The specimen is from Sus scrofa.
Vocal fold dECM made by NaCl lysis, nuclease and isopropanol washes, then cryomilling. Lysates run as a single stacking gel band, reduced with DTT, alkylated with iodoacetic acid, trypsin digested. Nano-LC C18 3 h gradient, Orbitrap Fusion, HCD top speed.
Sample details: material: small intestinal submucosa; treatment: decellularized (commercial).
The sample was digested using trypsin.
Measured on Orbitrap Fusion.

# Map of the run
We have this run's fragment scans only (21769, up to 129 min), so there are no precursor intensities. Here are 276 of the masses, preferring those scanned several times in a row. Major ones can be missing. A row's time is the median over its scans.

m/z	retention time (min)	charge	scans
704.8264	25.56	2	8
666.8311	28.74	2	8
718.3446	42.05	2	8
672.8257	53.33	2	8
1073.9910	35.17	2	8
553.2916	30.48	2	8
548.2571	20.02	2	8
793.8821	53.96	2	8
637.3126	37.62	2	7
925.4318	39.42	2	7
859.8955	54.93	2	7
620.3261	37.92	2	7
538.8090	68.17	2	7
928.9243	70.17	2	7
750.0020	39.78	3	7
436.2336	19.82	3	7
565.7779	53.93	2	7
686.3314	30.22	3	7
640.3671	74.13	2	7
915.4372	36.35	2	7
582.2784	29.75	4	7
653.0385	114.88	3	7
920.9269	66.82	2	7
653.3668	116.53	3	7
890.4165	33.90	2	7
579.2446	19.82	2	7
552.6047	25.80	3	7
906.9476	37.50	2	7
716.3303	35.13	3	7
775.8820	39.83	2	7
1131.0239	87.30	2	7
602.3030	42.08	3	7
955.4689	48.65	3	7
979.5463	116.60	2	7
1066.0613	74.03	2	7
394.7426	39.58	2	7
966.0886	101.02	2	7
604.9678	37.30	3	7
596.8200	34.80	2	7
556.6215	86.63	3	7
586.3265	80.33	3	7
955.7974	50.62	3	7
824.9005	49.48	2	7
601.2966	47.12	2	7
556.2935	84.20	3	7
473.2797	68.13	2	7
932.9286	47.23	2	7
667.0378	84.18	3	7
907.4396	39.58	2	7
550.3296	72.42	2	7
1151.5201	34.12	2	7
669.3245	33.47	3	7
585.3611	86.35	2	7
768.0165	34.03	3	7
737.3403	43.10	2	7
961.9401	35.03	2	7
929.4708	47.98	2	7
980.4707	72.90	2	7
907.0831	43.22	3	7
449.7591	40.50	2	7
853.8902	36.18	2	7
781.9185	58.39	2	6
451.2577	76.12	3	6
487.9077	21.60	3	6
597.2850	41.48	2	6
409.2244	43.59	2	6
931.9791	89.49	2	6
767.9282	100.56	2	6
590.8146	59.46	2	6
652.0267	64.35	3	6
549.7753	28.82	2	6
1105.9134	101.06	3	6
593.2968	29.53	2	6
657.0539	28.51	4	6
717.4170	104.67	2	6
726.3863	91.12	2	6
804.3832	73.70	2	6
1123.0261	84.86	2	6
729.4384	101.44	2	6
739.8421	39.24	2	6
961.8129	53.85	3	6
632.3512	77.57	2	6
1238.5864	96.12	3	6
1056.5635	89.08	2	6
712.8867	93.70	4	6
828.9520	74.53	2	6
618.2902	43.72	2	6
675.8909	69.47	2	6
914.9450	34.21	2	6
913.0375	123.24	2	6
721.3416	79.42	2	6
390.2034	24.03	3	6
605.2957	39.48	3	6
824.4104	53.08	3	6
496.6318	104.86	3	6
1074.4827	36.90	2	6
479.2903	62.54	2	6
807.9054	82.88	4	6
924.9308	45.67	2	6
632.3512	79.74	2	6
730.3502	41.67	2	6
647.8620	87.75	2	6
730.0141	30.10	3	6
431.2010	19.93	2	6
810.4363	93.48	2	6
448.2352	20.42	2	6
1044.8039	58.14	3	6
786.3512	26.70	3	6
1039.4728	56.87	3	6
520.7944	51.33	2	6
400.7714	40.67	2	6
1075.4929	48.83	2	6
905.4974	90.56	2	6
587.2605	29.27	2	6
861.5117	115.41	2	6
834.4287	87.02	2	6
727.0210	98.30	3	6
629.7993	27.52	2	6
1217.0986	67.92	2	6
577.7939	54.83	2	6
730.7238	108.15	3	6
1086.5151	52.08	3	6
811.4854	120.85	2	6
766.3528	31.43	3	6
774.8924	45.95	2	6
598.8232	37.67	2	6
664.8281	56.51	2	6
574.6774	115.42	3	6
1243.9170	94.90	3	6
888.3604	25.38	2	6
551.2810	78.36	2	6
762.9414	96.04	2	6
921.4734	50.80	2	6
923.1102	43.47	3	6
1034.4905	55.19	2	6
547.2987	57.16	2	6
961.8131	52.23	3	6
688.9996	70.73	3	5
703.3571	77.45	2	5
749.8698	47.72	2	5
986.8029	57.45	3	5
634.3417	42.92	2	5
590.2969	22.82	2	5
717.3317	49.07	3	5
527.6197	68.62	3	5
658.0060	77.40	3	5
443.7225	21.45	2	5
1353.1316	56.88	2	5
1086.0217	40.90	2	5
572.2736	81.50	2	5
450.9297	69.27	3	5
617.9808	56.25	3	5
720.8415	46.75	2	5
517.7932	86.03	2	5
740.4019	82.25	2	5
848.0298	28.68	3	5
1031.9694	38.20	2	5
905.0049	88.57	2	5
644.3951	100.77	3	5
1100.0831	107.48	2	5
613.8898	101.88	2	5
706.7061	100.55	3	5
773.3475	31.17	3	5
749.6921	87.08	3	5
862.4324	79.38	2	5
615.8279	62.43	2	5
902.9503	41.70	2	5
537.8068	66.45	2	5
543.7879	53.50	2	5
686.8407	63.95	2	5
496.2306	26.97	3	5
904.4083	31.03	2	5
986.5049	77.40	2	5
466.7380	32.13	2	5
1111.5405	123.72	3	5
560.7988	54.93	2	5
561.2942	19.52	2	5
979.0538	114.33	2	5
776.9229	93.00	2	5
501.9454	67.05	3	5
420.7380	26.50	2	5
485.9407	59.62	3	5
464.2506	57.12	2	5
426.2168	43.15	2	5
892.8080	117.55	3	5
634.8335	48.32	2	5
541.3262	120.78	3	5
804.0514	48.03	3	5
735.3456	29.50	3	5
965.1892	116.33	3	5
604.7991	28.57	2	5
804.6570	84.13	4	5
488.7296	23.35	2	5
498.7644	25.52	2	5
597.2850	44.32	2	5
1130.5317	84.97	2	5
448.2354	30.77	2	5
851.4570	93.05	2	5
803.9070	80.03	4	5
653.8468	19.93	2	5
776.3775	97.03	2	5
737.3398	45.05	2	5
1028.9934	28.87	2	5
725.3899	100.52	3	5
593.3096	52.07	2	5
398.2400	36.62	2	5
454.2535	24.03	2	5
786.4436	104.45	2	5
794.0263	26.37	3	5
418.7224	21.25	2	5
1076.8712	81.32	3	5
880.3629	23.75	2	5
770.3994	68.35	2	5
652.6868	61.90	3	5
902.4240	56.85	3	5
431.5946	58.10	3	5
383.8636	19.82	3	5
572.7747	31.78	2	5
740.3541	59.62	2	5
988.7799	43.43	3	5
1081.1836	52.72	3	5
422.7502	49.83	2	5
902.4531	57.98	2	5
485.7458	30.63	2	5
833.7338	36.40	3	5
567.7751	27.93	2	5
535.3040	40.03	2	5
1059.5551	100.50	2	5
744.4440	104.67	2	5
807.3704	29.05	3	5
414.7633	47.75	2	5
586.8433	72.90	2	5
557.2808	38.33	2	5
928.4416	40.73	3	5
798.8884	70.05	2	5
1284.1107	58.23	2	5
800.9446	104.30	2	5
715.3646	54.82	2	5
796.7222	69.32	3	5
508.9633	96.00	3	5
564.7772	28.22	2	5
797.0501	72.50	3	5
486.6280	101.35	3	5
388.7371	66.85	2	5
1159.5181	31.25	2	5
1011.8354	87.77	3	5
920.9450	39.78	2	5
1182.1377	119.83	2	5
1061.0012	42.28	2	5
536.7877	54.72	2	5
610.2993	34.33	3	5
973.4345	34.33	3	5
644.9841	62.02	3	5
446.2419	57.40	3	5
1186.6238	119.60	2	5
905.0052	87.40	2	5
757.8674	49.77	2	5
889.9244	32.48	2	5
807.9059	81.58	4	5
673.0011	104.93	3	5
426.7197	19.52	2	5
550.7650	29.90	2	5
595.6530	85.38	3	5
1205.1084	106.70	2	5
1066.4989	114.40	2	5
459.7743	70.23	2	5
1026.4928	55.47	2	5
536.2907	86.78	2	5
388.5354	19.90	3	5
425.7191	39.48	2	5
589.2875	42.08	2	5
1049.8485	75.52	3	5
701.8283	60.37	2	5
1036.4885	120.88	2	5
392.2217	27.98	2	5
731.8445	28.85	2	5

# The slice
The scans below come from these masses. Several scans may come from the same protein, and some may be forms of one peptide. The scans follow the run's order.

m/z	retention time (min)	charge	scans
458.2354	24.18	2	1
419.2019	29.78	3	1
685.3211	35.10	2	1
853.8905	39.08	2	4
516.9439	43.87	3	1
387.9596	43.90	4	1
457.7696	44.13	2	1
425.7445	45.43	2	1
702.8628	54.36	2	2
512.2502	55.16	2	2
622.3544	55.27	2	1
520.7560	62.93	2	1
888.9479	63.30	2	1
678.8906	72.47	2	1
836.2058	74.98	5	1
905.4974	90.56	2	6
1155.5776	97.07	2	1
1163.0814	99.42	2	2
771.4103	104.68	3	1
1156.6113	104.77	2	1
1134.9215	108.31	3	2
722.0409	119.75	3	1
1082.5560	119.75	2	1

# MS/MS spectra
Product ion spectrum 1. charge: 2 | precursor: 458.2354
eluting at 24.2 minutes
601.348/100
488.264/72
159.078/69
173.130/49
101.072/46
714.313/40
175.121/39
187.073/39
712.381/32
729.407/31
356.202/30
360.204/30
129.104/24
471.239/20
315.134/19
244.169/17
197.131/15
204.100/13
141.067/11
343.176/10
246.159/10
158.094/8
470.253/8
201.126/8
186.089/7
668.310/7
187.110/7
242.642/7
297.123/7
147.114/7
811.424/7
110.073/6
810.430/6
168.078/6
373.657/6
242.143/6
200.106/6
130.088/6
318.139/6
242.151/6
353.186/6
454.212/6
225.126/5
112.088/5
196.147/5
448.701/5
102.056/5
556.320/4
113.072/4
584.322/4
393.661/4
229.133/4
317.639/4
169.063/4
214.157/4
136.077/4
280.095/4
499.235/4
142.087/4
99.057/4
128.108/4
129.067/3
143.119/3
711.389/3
Likeliest peptide: DAQLQNAR [99%]
Source protein: Keratin, type I cytoskeletal 20 (KRT20, A0A8D1MD92) (or a close relative)
Interpreted peaks: 601.35 is y5+, 488.26 is y4+, 159.08 is a2+, 101.07 is Imm-Q, 175.12 is y1+, 187.07 is b2+, 712.38 is y6-NH3+, 729.41 is y6+, 360.20 is y3+, 471.24 is y4-NH3+, 315.13 is b3+, 343.18 is y3-NH3+, 246.16 is y2+, 158.09 is y1-NH3+, 470.25 is y4-H2O+, 186.09 is NA internal, 297.12 is b3-H2O+, 200.11 is AQ internal, 242.15 is QL internal, 112.09 is Imm-R-NH3, 584.32 is y5-NH3+, 229.13 is y2-NH3+, 169.06 is b2-H2O+, 214.16 is QL-CO internal

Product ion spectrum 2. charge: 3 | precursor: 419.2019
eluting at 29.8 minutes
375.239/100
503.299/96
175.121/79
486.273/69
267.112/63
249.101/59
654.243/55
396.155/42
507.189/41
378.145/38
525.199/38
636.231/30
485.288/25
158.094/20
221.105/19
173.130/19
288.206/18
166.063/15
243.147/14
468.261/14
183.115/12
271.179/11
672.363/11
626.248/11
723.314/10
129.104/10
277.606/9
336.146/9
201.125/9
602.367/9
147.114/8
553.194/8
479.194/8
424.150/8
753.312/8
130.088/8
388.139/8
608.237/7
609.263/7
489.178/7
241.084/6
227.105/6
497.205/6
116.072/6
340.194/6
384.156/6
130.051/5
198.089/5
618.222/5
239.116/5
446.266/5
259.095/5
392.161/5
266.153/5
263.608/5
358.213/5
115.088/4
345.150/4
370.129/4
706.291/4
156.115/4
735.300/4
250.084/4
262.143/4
Likeliest peptide: EHEEEVQSLR [99%]
Source protein: Keratin, type I cytoskeletal 20 (KRT20, A0A8D1MD92) (or a close relative)
Interpreted peaks: 375.24 is y3+, 503.30 is y4+, 175.12 is y1+, 486.27 is y4-NH3+, 267.11 is b2+, 249.10 is b2-H2O+, 654.24 is b5+, 396.16 is b3+, 507.19 is b4-H2O+, 378.15 is b3-H2O+, 525.20 is b4+, 636.23 is b5-H2O+, 485.29 is y4-H2O+, 158.09 is y1-NH3+, 173.13 is SL-CO internal, 288.21 is y2+, 243.15 is y4-H2O++, 183.12 is SL-H2O internal, 271.18 is y2-NH3+, 626.25 is a5+, 201.13 is SL internal, 602.37 is y5+, 753.31 is b6+, 388.14 is EEE internal, 241.08 is EE-H2O internal, 497.21 is a4+, 239.12 is a2+, 259.10 is EE internal, 358.21 is y3-NH3+, 370.13 is EEE-H2O internal, 735.30 is b6-H2O+

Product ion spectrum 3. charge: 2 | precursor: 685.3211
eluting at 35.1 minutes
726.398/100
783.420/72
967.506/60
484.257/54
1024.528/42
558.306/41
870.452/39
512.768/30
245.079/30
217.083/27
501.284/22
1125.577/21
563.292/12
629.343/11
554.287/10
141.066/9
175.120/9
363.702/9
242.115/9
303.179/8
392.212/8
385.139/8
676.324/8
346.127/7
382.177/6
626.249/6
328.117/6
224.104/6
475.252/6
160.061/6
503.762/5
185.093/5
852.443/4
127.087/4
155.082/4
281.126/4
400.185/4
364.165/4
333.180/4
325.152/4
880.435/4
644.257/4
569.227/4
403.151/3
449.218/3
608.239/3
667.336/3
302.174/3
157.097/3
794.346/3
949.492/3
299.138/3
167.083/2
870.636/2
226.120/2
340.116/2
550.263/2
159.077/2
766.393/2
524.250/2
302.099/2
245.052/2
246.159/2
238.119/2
Likeliest peptide: unknown

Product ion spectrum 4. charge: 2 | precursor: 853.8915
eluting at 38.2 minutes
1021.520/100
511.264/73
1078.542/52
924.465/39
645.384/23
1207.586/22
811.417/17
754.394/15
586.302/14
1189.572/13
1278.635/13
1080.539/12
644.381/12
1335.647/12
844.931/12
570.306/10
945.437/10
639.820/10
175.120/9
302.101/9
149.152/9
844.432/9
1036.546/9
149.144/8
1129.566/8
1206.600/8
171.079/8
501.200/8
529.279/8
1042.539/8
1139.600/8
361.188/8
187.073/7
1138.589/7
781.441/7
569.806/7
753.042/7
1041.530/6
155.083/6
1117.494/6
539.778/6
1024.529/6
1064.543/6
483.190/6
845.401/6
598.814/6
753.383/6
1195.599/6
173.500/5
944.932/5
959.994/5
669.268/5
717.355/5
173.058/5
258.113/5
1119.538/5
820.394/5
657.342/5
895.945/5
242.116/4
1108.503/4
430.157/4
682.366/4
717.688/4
Likeliest peptide: no reliable match

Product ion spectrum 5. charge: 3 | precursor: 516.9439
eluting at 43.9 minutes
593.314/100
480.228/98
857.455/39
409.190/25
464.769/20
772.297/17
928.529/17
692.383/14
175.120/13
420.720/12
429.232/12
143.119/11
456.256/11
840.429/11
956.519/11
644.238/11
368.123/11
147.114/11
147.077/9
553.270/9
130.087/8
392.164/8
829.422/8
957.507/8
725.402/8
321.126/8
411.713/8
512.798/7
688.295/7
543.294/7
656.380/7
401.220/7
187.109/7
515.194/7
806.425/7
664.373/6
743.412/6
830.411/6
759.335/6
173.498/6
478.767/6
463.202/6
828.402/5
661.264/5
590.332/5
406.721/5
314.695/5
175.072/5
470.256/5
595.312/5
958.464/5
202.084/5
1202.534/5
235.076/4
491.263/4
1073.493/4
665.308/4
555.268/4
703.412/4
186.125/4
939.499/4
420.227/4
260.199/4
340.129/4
Likeliest peptide: KREELSNVLAAM(diox)R [90%]
Source protein: 60S ribosomal protein L36 (RPL36, A0A4X1VRZ2)
Interpreted peaks: 593.31 is y5+, 480.23 is y4+, 857.46 is b7+, 409.19 is y3+, 928.53 is a8+, 692.38 is y6+, 175.12 is y1+, 420.72 is b7-NH3++, 429.23 is b7++, 840.43 is b7-NH3+, 956.52 is b8+, 392.16 is y3-NH3+, 725.40 is b6-H2O+, 321.13 is y2-NH3+, 543.29 is b4+, 656.38 is b5+, 806.43 is y7+, 743.41 is b6+, 478.77 is b8++, 463.20 is y4-NH3+, 470.26 is b8-NH3++, 202.08 is SN internal, 235.08 is AM(diox) internal, 939.50 is b8-NH3+, 420.23 is b7-H2O++

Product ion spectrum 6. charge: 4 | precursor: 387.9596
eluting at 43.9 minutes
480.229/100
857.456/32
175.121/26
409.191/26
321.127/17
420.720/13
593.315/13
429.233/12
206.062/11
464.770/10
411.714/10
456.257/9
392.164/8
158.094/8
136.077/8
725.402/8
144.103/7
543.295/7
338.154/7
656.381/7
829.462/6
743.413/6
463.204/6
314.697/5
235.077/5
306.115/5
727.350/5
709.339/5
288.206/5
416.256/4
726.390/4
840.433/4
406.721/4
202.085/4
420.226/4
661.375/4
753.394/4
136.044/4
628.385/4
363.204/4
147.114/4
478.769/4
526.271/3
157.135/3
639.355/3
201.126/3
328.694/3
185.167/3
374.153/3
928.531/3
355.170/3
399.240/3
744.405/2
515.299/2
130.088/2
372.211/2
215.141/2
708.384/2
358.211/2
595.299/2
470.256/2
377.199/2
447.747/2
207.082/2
The same neutral mass as scan 5, at another charge and at about the same time. The peaks in common include that scan's b6+, b7+, b7++, b8++, y1+, y3+, y4+ and y5+.
Likeliest peptide: KREELSNVLAAM(diox)R [90%]
Source protein: 60S ribosomal protein L36 (RPL36, A0A4X1VRZ2)
Interpreted peaks: 480.23 is y4+, 857.46 is b7+, 175.12 is y1+, 409.19 is y3+, 321.13 is y2-NH3+, 420.72 is b7-NH3++, 593.32 is y5+, 429.23 is b7++, 392.16 is y3-NH3+, 158.09 is y1-NH3+, 725.40 is b6-H2O+, 543.30 is b4+, 338.15 is y2+, 656.38 is b5+, 829.46 is a7+, 743.41 is b6+, 463.20 is y4-NH3+, 235.08 is AM(diox) internal, 306.12 is AAM(diox) internal, 726.39 is b6-NH3+, 840.43 is b7-NH3+, 202.09 is SN internal, 420.23 is b7-H2O++, 628.39 is a5+, 363.20 is b6-H2O++, 478.77 is b8++, 526.27 is b4-NH3+, 639.36 is b5-NH3+, 201.13 is LS internal, 328.69 is b5++, 515.30 is a4+, 372.21 is b6++, 470.26 is b8-NH3++, 207.08 is AM(diox)-CO internal

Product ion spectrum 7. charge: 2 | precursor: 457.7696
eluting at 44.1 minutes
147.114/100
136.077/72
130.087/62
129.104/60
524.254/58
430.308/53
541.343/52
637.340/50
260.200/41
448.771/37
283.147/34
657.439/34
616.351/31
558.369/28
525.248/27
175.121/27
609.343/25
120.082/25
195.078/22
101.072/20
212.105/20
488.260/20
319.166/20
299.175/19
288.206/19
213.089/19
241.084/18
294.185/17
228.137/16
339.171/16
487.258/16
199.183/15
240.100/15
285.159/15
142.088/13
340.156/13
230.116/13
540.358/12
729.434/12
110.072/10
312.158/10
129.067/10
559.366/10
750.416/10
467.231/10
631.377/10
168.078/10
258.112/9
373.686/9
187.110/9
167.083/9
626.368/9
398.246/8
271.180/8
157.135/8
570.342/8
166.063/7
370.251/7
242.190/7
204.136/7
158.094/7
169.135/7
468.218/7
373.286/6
Likeliest peptide: QEVQGLIK [99%]
Source protein: Dihydropyrimidinase-related protein 3 (A0A480J4N5)
Interpreted peaks: 147.11 is y1+, 130.09 is y1-NH3+, 129.10 is y1-H2O+, 524.25 is b5-H2O+, 430.31 is y4+, 541.34 is y5-NH3+, 637.34 is b6-H2O+, 260.20 is y2+, 448.77 is p-H2O++, 657.44 is y6+, 558.37 is y5+, 101.07 is a1+, 299.18 is QGL internal, 241.08 is b2-NH3+, 228.14 is VQ internal, 339.17 is b3-H2O+, 240.10 is b2-H2O+, 285.16 is VQG internal, 340.16 is b3-NH3+, 230.12 is a2+, 467.23 is b4-H2O+, 258.11 is b2+, 398.25 is VQGL internal, 242.19 is y2-H2O+, 468.22 is b4-NH3+, 373.29 is y3+

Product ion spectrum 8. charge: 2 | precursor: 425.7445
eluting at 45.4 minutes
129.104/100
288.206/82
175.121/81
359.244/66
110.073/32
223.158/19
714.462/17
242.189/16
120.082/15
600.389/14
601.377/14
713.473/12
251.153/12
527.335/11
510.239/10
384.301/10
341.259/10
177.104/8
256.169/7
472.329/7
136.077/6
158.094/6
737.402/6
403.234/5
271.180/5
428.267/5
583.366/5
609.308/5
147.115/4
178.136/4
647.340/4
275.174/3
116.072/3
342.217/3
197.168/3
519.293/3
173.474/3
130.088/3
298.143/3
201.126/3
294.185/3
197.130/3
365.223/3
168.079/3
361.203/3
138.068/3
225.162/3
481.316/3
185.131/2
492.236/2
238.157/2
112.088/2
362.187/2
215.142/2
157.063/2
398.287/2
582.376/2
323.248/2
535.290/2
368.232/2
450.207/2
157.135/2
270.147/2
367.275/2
Likeliest peptide: LKVC(triox)ALR [90%]
Source protein: Large ribosomal subunit protein eL18 (RPL18, Q95342)
Interpreted peaks: 288.21 is y2+, 175.12 is y1+, 359.24 is y3+, 242.19 is b2+, 510.24 is y4+, 341.26 is b3+, 158.09 is y1-NH3+, 737.40 is y6+, 271.18 is y2-NH3+, 609.31 is y5+, 342.22 is y3-NH3+, 225.16 is b2-NH3+, 185.13 is AL internal, 112.09 is Imm-R-NH3, 323.25 is b3-H2O+, 450.21 is KVC(triox)A internal, 157.14 is AL-CO internal

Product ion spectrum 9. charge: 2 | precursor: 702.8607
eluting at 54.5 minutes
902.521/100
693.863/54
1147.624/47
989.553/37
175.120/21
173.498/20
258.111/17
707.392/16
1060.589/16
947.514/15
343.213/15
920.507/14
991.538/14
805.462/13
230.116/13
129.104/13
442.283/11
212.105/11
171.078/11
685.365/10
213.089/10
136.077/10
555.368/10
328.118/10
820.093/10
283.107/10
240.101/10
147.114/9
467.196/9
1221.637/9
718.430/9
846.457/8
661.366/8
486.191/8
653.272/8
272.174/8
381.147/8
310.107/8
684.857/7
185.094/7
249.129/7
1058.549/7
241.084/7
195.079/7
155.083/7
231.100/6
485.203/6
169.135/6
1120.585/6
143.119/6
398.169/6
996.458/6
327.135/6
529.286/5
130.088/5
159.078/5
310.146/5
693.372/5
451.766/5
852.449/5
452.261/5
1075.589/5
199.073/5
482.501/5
Likeliest peptide: QESASPSYLVAPR [99%]
Source protein: Synaptopodin-2 (SYNPO2, A0A4X1V8J5)
Interpreted peaks: 902.52 is y8+, 693.86 is p-H2O++, 1147.62 is y11+, 989.55 is y9+, 175.12 is y1+, 258.11 is b2+, 1060.59 is y10+, 343.21 is y3+, 805.46 is y7+, 230.12 is a2+, 442.28 is y4+, 136.08 is Imm-Y, 555.37 is y5+, 328.12 is b3-NH3+, 240.10 is b2-H2O+, 718.43 is y6+, 486.19 is b5-NH3+, 272.17 is y2+, 185.09 is SP internal, 241.08 is b2-NH3+, 485.20 is b5-H2O+, 398.17 is b4-H2O+, 327.14 is b3-H2O+, 159.08 is SA internal, 451.77 is y8++

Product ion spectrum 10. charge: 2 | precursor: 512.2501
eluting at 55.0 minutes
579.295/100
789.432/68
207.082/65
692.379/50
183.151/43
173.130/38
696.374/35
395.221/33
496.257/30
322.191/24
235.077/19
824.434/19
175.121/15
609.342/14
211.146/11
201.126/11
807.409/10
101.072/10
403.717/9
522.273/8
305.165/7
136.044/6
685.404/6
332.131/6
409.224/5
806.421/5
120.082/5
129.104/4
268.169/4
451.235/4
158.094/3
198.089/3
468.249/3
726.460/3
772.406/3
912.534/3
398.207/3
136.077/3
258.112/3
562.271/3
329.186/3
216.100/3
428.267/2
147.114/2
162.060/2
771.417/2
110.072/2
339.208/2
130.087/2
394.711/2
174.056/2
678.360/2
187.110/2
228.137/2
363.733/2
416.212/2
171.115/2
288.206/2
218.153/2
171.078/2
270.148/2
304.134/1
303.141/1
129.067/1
Likeliest peptide: M(diox)APLGAEFR [80%]
Source protein: Apolipoprotein A-I (APOA1, P18648), if the peptide is right
Interpreted peaks: 579.30 is y5+, 789.43 is y7+, 207.08 is a2+, 692.38 is y6+, 183.15 is PL-CO internal, 395.22 is y7++, 322.19 is y2+, 235.08 is b2+, 175.12 is y1+, 211.15 is PL internal, 101.07 is GA-CO internal, 522.27 is y4+, 305.17 is y2-NH3+, 136.04 is a1+, 332.13 is b3+, 120.08 is Imm-F, 268.17 is PLG internal, 451.24 is y3+, 158.09 is y1-NH3+, 468.25 is PLGAE internal, 772.41 is y7-NH3+, 258.11 is GAE internal, 562.27 is y5-NH3+, 771.42 is y7-H2O+, 339.21 is APLG internal, 171.12 is LG internal, 304.13 is a3+, 129.07 is GA internal

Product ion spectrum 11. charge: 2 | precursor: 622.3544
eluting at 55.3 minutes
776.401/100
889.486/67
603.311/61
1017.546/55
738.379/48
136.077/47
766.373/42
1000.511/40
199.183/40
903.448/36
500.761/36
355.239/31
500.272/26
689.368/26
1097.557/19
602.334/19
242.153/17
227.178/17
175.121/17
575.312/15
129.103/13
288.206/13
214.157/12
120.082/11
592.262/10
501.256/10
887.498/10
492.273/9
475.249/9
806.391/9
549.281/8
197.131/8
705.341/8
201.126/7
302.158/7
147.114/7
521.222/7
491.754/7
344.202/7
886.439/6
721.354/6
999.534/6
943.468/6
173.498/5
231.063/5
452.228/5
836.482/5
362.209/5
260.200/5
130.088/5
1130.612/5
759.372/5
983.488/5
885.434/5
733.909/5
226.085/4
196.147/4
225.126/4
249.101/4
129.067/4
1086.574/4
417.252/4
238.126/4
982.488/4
Likeliest peptide: IIQISSGQELR [99%]
Source protein: Synaptopodin-2 (SYNPO2, A0A4X1V8J5)
Interpreted peaks: 776.40 is y7+, 889.49 is y8+, 1017.55 is y9+, 1000.51 is y9-NH3+, 199.18 is a2+, 500.76 is y9-NH3++, 355.24 is b3+, 500.27 is y9-H2O++, 689.37 is y6+, 602.33 is y5+, 242.15 is IQ internal, 227.18 is b2+, 175.12 is y1+, 288.21 is y2+, 214.16 is IQ-CO internal, 201.13 is IS internal, 999.53 is y9-H2O+, 759.37 is y7-NH3+, 417.25 is y3+
Likely also present: RGFNQYPPPTLANAC(cm)R [z=3] - 475.25 is b4+, 521.22 is y4+, 592.26 is y5+, 603.31 is b5+, 705.34 is y6+, 766.37 is b6+, 806.39 is y7+, 903.45 is y8+, 1097.56 is y10+

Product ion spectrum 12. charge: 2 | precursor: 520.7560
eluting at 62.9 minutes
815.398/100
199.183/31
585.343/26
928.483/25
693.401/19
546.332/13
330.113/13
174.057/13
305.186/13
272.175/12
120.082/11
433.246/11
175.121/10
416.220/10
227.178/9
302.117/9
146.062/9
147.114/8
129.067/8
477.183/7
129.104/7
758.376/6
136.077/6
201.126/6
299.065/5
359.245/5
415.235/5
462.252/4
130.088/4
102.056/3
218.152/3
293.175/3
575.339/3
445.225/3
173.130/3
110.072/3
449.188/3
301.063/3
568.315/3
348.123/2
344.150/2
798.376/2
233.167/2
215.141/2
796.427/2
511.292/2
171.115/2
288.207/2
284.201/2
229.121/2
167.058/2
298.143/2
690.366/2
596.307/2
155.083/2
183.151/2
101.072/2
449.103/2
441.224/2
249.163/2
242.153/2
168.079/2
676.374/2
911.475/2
Likeliest peptide: EW(diox)FLQSAK [90%]
Source protein: Glucose-6-phosphate isomerase (GPI, P08059)
Interpreted peaks: 693.40 is y6+, 546.33 is y5+, 330.11 is b2-H2O+, 305.19 is y3+, 120.08 is Imm-F, 433.25 is y4+, 416.22 is y4-NH3+, 147.11 is y1+, 477.18 is b3-H2O+, 129.10 is y1-H2O+, 201.13 is y2-NH3+, 415.24 is y4-H2O+, 130.09 is y1-NH3+, 102.06 is a1+, 218.15 is y2+, 348.12 is b2+, 101.07 is Imm-Q, 676.37 is y6-NH3+, 911.48 is y7+

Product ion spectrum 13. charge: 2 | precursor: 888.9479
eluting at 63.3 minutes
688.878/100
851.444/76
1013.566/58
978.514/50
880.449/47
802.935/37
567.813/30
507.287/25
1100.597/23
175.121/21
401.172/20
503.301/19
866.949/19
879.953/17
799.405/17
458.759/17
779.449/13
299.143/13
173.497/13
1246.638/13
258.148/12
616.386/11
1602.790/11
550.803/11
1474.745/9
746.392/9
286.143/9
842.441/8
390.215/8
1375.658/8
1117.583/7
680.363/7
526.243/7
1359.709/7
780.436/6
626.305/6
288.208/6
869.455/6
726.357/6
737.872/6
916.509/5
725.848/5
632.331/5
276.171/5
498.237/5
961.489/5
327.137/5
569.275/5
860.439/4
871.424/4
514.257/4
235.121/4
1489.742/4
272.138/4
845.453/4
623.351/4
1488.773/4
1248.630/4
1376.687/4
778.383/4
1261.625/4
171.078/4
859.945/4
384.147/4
Likeliest peptide: no peptide assigned

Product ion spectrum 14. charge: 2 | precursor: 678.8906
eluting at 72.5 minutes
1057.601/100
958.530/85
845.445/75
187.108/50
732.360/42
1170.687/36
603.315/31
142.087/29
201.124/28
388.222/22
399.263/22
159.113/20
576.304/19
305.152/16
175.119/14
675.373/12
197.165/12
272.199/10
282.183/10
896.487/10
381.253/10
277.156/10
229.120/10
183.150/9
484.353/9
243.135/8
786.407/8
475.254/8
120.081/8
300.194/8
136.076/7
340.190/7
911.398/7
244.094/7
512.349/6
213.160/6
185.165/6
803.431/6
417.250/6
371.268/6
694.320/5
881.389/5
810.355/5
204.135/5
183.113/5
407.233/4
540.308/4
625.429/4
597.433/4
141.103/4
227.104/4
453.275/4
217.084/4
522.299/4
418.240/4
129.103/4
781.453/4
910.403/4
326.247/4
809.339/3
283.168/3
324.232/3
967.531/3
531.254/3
Likeliest peptide: K(cm)LVILEGELER [75%]
Source protein: Tropomyosin alpha-4 chain (A0A481CYG3), if the peptide is right
Interpreted peaks: 1057.60 is y9+, 958.53 is y8+, 845.45 is y7+, 732.36 is y6+, 1170.69 is y10+, 603.32 is y5+, 399.26 is b3+, 159.11 is a1+, 175.12 is y1+, 272.20 is a2+, 282.18 is b2-H2O+, 381.25 is b3-H2O+, 484.35 is a4+, 243.14 is LE internal, 300.19 is b2+, 512.35 is b4+, 213.16 is LV internal, 185.17 is LV-CO internal, 417.25 is y3+, 371.27 is a3+, 625.43 is b5+, 326.25 is LVI internal, 283.17 is b2-NH3+

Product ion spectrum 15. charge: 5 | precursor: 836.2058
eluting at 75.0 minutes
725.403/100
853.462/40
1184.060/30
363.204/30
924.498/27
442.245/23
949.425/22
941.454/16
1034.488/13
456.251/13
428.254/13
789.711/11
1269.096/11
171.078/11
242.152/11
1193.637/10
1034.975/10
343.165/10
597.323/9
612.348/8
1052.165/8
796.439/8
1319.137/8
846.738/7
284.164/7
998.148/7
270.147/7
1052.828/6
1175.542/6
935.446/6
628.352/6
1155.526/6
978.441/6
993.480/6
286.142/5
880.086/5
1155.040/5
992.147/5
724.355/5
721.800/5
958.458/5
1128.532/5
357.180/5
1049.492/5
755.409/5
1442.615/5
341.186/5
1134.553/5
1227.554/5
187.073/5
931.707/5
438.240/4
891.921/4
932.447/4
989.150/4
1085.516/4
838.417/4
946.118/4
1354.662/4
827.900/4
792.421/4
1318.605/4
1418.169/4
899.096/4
Likeliest peptide: EPFIVPVEPERTAEEYEDYGADEPAHERPPHARWR at M+2 [50%]
Source protein: Collagen alpha-1(XII) chain (COL12A1, A0A4X1UX90), if the peptide is right
Interpreted peaks: 725.40 is y5+, 363.20 is y5++, 1269.10 is b22++, 935.45 is b16-NH3++, 755.41 is y12++

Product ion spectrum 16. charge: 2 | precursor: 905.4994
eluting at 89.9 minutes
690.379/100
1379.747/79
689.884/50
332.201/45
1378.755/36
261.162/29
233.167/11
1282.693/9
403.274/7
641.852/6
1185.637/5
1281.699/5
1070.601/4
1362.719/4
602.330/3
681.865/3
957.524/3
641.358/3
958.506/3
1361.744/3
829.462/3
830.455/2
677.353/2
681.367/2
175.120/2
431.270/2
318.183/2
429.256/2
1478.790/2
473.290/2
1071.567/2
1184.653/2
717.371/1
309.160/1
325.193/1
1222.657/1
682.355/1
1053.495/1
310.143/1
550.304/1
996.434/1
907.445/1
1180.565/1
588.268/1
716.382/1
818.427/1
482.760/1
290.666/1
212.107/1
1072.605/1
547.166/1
Likeliest peptide: no reliable match

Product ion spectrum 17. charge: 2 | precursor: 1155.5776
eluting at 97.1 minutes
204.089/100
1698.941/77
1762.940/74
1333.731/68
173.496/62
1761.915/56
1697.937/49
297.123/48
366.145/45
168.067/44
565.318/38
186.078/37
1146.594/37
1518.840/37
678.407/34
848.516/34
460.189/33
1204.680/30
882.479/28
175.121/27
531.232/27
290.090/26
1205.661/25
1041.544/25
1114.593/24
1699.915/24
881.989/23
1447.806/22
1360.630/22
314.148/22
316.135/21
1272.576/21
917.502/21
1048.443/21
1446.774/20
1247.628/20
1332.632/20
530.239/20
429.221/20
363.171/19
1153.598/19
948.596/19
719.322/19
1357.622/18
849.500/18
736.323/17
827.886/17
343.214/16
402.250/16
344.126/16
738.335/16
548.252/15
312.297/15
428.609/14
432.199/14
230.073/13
Likeliest peptide: no confident match

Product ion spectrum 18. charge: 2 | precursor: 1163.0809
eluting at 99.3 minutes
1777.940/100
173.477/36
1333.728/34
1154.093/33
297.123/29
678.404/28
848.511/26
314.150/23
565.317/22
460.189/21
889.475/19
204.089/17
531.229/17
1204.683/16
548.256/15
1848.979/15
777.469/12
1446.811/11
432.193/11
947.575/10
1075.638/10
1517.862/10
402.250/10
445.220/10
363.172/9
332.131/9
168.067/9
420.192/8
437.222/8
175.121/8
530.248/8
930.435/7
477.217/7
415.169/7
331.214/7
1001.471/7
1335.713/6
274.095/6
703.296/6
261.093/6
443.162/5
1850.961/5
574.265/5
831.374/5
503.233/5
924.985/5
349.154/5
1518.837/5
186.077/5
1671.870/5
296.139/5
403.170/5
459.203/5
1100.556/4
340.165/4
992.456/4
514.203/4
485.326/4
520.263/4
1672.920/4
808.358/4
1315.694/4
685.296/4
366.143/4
Likeliest peptide: QGQYAPM(diox)AIEEQVAVIYAGVR [90%]
Source protein: ATP synthase F(1) complex subunit alpha, mitochondrial (ATP5F1A, P80021)
Interpreted peaks: 1777.94 is y16+, 1333.73 is y12+, 1154.09 is p-H2O++, 297.12 is b3-NH3+, 678.40 is y6+, 848.51 is y8+, 314.15 is b3+, 565.32 is y5+, 460.19 is b4-NH3+, 889.48 is y16++, 531.23 is b5-NH3+, 1204.68 is y11+, 548.26 is b5+, 1848.98 is y17+, 777.47 is y7+, 1446.81 is y13+, 947.58 is y9+, 1075.64 is y10+, 1517.86 is y14+, 402.25 is y4+, 445.22 is PM(diox)AI internal, 363.17 is QYA internal, 332.13 is APM(diox) internal, 420.19 is GQYA internal, 175.12 is y1+, 530.25 is b5-H2O+, 477.22 is b4+, 331.21 is y3+, 261.09 is PM(diox) internal, 574.27 is PM(diox)AIE internal, 924.99 is y17++, 349.15 is GQY internal, 296.14 is b3-H2O+, 403.17 is APM(diox)A internal, 459.20 is b4-H2O+, 992.46 is b9+

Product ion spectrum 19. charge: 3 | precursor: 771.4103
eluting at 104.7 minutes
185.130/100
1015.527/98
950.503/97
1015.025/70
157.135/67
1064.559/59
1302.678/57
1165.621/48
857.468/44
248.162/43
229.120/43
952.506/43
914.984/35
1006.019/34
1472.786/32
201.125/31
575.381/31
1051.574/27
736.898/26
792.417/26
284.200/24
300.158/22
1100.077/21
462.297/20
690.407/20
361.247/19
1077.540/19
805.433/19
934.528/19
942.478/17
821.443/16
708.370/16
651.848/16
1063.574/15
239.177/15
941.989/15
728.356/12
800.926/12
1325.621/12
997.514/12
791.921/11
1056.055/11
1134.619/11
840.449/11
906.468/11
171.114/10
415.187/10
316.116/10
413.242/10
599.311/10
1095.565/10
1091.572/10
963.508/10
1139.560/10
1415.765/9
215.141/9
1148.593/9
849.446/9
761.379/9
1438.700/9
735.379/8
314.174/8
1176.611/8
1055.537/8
Likeliest peptide: LAVEADLQGLHNVFDDLTLTK [99%]
Source protein: Keratin, type I cytoskeletal 20 (KRT20, A0A8D1MD92) (or a close relative)
Interpreted peaks: 185.13 is b2+, 1015.53 is y18++ isotope, 950.50 is y17++, 1015.03 is y18++, 157.14 is a2+, 1064.56 is y19++, 1302.68 is y11+, 1165.62 is y10+, 857.47 is y15++, 248.16 is y2+, 229.12 is VE internal, 952.51 is y8+, 914.98 is y16++, 1006.02 is y18-H2O++, 1472.79 is y13+, 201.13 is VE-CO internal, 575.38 is y5+, 1051.57 is y9+, 736.90 is y13++, 792.42 is y14-NH3++, 284.20 is b3+, 300.16 is AVE internal, 1100.08 is y20++, 462.30 is y4+, 690.41 is y6+, 361.25 is y3+, 805.43 is y7+, 651.85 is y11++, 941.99 is y17-NH3++, 800.93 is y14++, 791.92 is y14-H2O++, 840.45 is b8+, 906.47 is y16-NH3++, 171.11 is AV internal, 415.19 is VEAD internal, 316.12 is EAD internal, 413.24 is b4+, 599.31 is b6+, 1091.57 is y20-NH3++, 1415.77 is y12+, 215.14 is LT internal, 1148.59 is y10-NH3+

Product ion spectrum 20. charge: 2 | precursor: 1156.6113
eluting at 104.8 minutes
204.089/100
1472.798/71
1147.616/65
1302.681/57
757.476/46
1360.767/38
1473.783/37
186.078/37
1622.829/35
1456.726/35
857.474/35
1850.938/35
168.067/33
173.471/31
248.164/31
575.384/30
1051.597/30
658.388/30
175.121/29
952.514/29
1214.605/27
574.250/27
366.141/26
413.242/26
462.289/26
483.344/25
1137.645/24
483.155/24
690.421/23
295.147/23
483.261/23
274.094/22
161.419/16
Same neutral mass as scan 19, at another charge and at about the same time. The peaks in common include that scan's y4+, y5+, y6+, y8+, y9+, y11+, y13+ and y15++.
Likeliest peptide: LAVEADLQGLHNVFDDLTLTK [99%]
Source protein: Keratin, type I cytoskeletal 20 (KRT20, A0A8D1MD92) (or a close relative)
Interpreted peaks: 1472.80 is y13+, 1147.62 is b11+, 1302.68 is y11+, 1622.83 is b15+, 857.47 is y15++, 1850.94 is b17+, 248.16 is y2+, 575.38 is y5+, 1051.60 is y9+, 952.51 is y8+, 413.24 is b4+, 462.29 is y4+, 690.42 is y6+

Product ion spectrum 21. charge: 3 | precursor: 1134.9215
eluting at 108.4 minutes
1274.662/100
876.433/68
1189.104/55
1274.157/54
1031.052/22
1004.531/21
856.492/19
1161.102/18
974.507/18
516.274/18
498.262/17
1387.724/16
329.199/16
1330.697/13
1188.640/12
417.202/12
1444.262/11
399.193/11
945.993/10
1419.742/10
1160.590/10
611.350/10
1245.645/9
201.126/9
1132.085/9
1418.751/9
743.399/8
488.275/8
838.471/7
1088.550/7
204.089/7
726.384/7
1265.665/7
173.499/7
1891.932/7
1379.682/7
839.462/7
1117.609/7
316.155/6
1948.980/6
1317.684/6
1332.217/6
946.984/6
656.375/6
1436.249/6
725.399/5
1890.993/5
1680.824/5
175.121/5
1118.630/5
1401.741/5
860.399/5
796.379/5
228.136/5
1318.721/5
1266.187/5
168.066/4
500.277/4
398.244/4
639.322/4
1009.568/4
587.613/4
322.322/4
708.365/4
Likeliest peptide: SITDVINIGIGGSDLGPLM(diox)VTEALKPYSAEGPR [85%]
Source protein: Glucose-6-phosphate isomerase (GPI, P08059)
Interpreted peaks: 1274.66 is y25++ isotope, 876.43 is y8+, 1189.10 is y23++, 1274.16 is y25++, 1031.05 is y19++, 1004.53 is y9+, 856.49 is b8+, 1161.10 is y22++ isotope, 974.51 is y18++, 516.27 is b5+, 498.26 is b5-H2O+, 1387.72 is y27++, 329.20 is y3+, 1330.70 is y26++, 1188.64 is y11+, 417.20 is b4+, 1444.26 is y28++, 399.19 is b4-H2O+, 945.99 is y17++, 1160.59 is y22++, 611.35 is b6-H2O+, 1245.65 is y24++, 201.13 is b2+, 1132.09 is y21++, 1418.75 is y13+, 743.40 is b7+, 488.28 is a5+, 838.47 is b8-H2O+, 1088.55 is y20++, 726.38 is b7-NH3+, 1265.67 is y25-NH3++, 839.46 is b8-NH3+, 1117.61 is y10+, 316.16 is TDV internal, 1317.68 is y12+, 725.40 is b7-H2O+, 1890.99 is y17+, 1680.82 is y15+, 175.12 is y1+, 1401.74 is y13-NH3+, 228.14 is IN internal, 398.24 is INIG internal, 1009.57 is b10-NH3+

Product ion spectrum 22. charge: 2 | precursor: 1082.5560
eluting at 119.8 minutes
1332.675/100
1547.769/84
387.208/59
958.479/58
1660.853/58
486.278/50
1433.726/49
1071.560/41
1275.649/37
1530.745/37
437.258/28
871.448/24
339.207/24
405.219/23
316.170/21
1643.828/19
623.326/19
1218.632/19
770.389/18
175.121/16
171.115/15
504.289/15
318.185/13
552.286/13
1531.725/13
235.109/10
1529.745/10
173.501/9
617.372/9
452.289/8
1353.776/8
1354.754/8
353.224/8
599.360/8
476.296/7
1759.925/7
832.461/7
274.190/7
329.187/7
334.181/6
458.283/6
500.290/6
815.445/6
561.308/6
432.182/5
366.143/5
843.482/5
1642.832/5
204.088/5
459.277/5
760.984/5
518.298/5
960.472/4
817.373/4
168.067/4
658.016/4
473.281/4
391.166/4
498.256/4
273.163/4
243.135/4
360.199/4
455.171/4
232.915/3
Likeliest peptide: AVFSVLNTGGFLSTFADYVR [99%]
Source protein: Mas-related G-protein coupled receptor member F (MRGPRF, A0A287AYM9)
Interpreted peaks: 1332.68 is y12+, 1547.77 is y14+, 387.21 is b4-H2O+, 958.48 is y8+, 1660.85 is y15+, 486.28 is b5-H2O+, 1433.73 is y13+, 1071.56 is y9+, 1275.65 is y11+, 1530.75 is y14-NH3+, 437.26 is y3+, 871.45 is y7+, 405.22 is b4+, 316.17 is VFS-H2O internal, 1643.83 is y15-NH3+, 623.33 is y5+, 1218.63 is y10+, 770.39 is y6+, 175.12 is y1+, 171.12 is b2+, 504.29 is b5+, 318.19 is b3+, 552.29 is y4+, 235.11 is FS internal, 1529.75 is y14-H2O+, 617.37 is b6+, 599.36 is b6-H2O+, 476.30 is a5+, 1759.93 is y16+, 832.46 is b8+, 274.19 is y2+, 329.19 is LNT internal, 334.18 is VFS internal, 815.45 is b8-NH3+, 1642.83 is y15-H2O+

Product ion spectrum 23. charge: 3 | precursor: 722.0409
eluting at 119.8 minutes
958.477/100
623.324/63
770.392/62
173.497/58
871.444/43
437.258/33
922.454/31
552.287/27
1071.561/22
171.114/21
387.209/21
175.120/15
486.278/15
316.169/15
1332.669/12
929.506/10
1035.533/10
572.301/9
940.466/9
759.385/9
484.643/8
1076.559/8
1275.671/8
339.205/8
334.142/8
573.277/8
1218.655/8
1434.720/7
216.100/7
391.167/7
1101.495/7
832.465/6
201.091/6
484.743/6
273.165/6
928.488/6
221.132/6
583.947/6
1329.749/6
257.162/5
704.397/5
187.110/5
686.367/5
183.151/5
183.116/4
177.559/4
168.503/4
The same neutral mass as scan 22, at another charge and at about the same time. Shared peaks include scan 22's y3+, y4+, y5+, y6+, y7+, y8+, y9+ and y12+.
Likeliest peptide: AVFSVLNTGGFLSTFADYVR [99%]
Source protein: Mas-related G-protein coupled receptor member F (MRGPRF, A0A287AYM9)
Interpreted peaks: 958.48 is y8+, 623.32 is y5+, 770.39 is y6+, 871.44 is y7+, 437.26 is y3+, 552.29 is y4+, 1071.56 is y9+, 171.11 is b2+, 387.21 is b4-H2O+, 175.12 is y1+, 486.28 is b5-H2O+, 1332.67 is y12+, 940.47 is y8-H2O+, 1076.56 is b11-NH3+, 1275.67 is b13-H2O+, 334.14 is FAD internal, 216.10 is NT internal, 832.47 is b8+, 928.49 is b10-H2O+, 257.16 is y2-NH3+, 187.11 is SV internal

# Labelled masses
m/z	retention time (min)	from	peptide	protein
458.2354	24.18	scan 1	DAQLQNAR	KRT20 (or a close relative)
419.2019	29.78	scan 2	EHEEEVQSLR	KRT20 (or a close relative)
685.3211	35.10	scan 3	unknown	-
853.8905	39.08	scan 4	unknown	-
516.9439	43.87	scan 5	KREELSNVLAAM(diox)R	RPL36
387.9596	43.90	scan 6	KREELSNVLAAM(diox)R	RPL36
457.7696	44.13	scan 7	QEVQGLIK	Dihydropyrimidinase-related protein 3 (A0A480J4N5)
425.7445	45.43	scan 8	LKVC(triox)ALR	RPL18
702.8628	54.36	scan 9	QESASPSYLVAPR	SYNPO2
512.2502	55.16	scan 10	M(diox)APLGAEFR (uncertain)	APOA1, if the peptide is right
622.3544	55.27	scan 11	IIQISSGQELR	SYNPO2
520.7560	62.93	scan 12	EW(diox)FLQSAK	GPI
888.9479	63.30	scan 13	unknown	-
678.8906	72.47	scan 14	K(cm)LVILEGELER (uncertain)	Tropomyosin alpha-4 chain (A0A481CYG3), if the peptide is right
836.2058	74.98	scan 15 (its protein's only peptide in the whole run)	EPFIVPVEPERTAEEYEDYGADEPAHERPPHARWR at M+2 (uncertain)	COL12A1, if the peptide is right (rests on one peptide)
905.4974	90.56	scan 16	unknown	-
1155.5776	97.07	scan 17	unknown	-
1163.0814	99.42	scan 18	QGQYAPM(diox)AIEEQVAVIYAGVR	ATP5F1A
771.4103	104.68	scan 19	LAVEADLQGLHNVFDDLTLTK	KRT20 (or a close relative)
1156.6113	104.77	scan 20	LAVEADLQGLHNVFDDLTLTK	KRT20 (or a close relative)
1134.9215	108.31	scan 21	SITDVINIGIGGSDLGPLM(diox)VTEALKPYSAEGPR	GPI
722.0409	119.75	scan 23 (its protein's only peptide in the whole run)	AVFSVLNTGGFLSTFADYVR	MRGPRF (rests on one peptide)
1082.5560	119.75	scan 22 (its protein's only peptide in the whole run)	AVFSVLNTGGFLSTFADYVR	MRGPRF (rests on one peptide)

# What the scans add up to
- Scans 1, 2, 19 and 20: 3 peptides of Keratin, type I cytoskeletal 20 (KRT20, A0A8D1MD92). These scans cover residues 139-146, 173-193 and 213-222 of its 457 residues.
- Scans 9 and 11: 2 peptides of Synaptopodin-2 (SYNPO2, A0A4X1V8J5). These scans cover residues 255-265 and 1056-1068 of its 1261 residues.
- Scans 12 and 21: 2 peptides of Glucose-6-phosphate isomerase (GPI, P08059). These scans cover residues 148-180 and 227-234 of its 558 residues.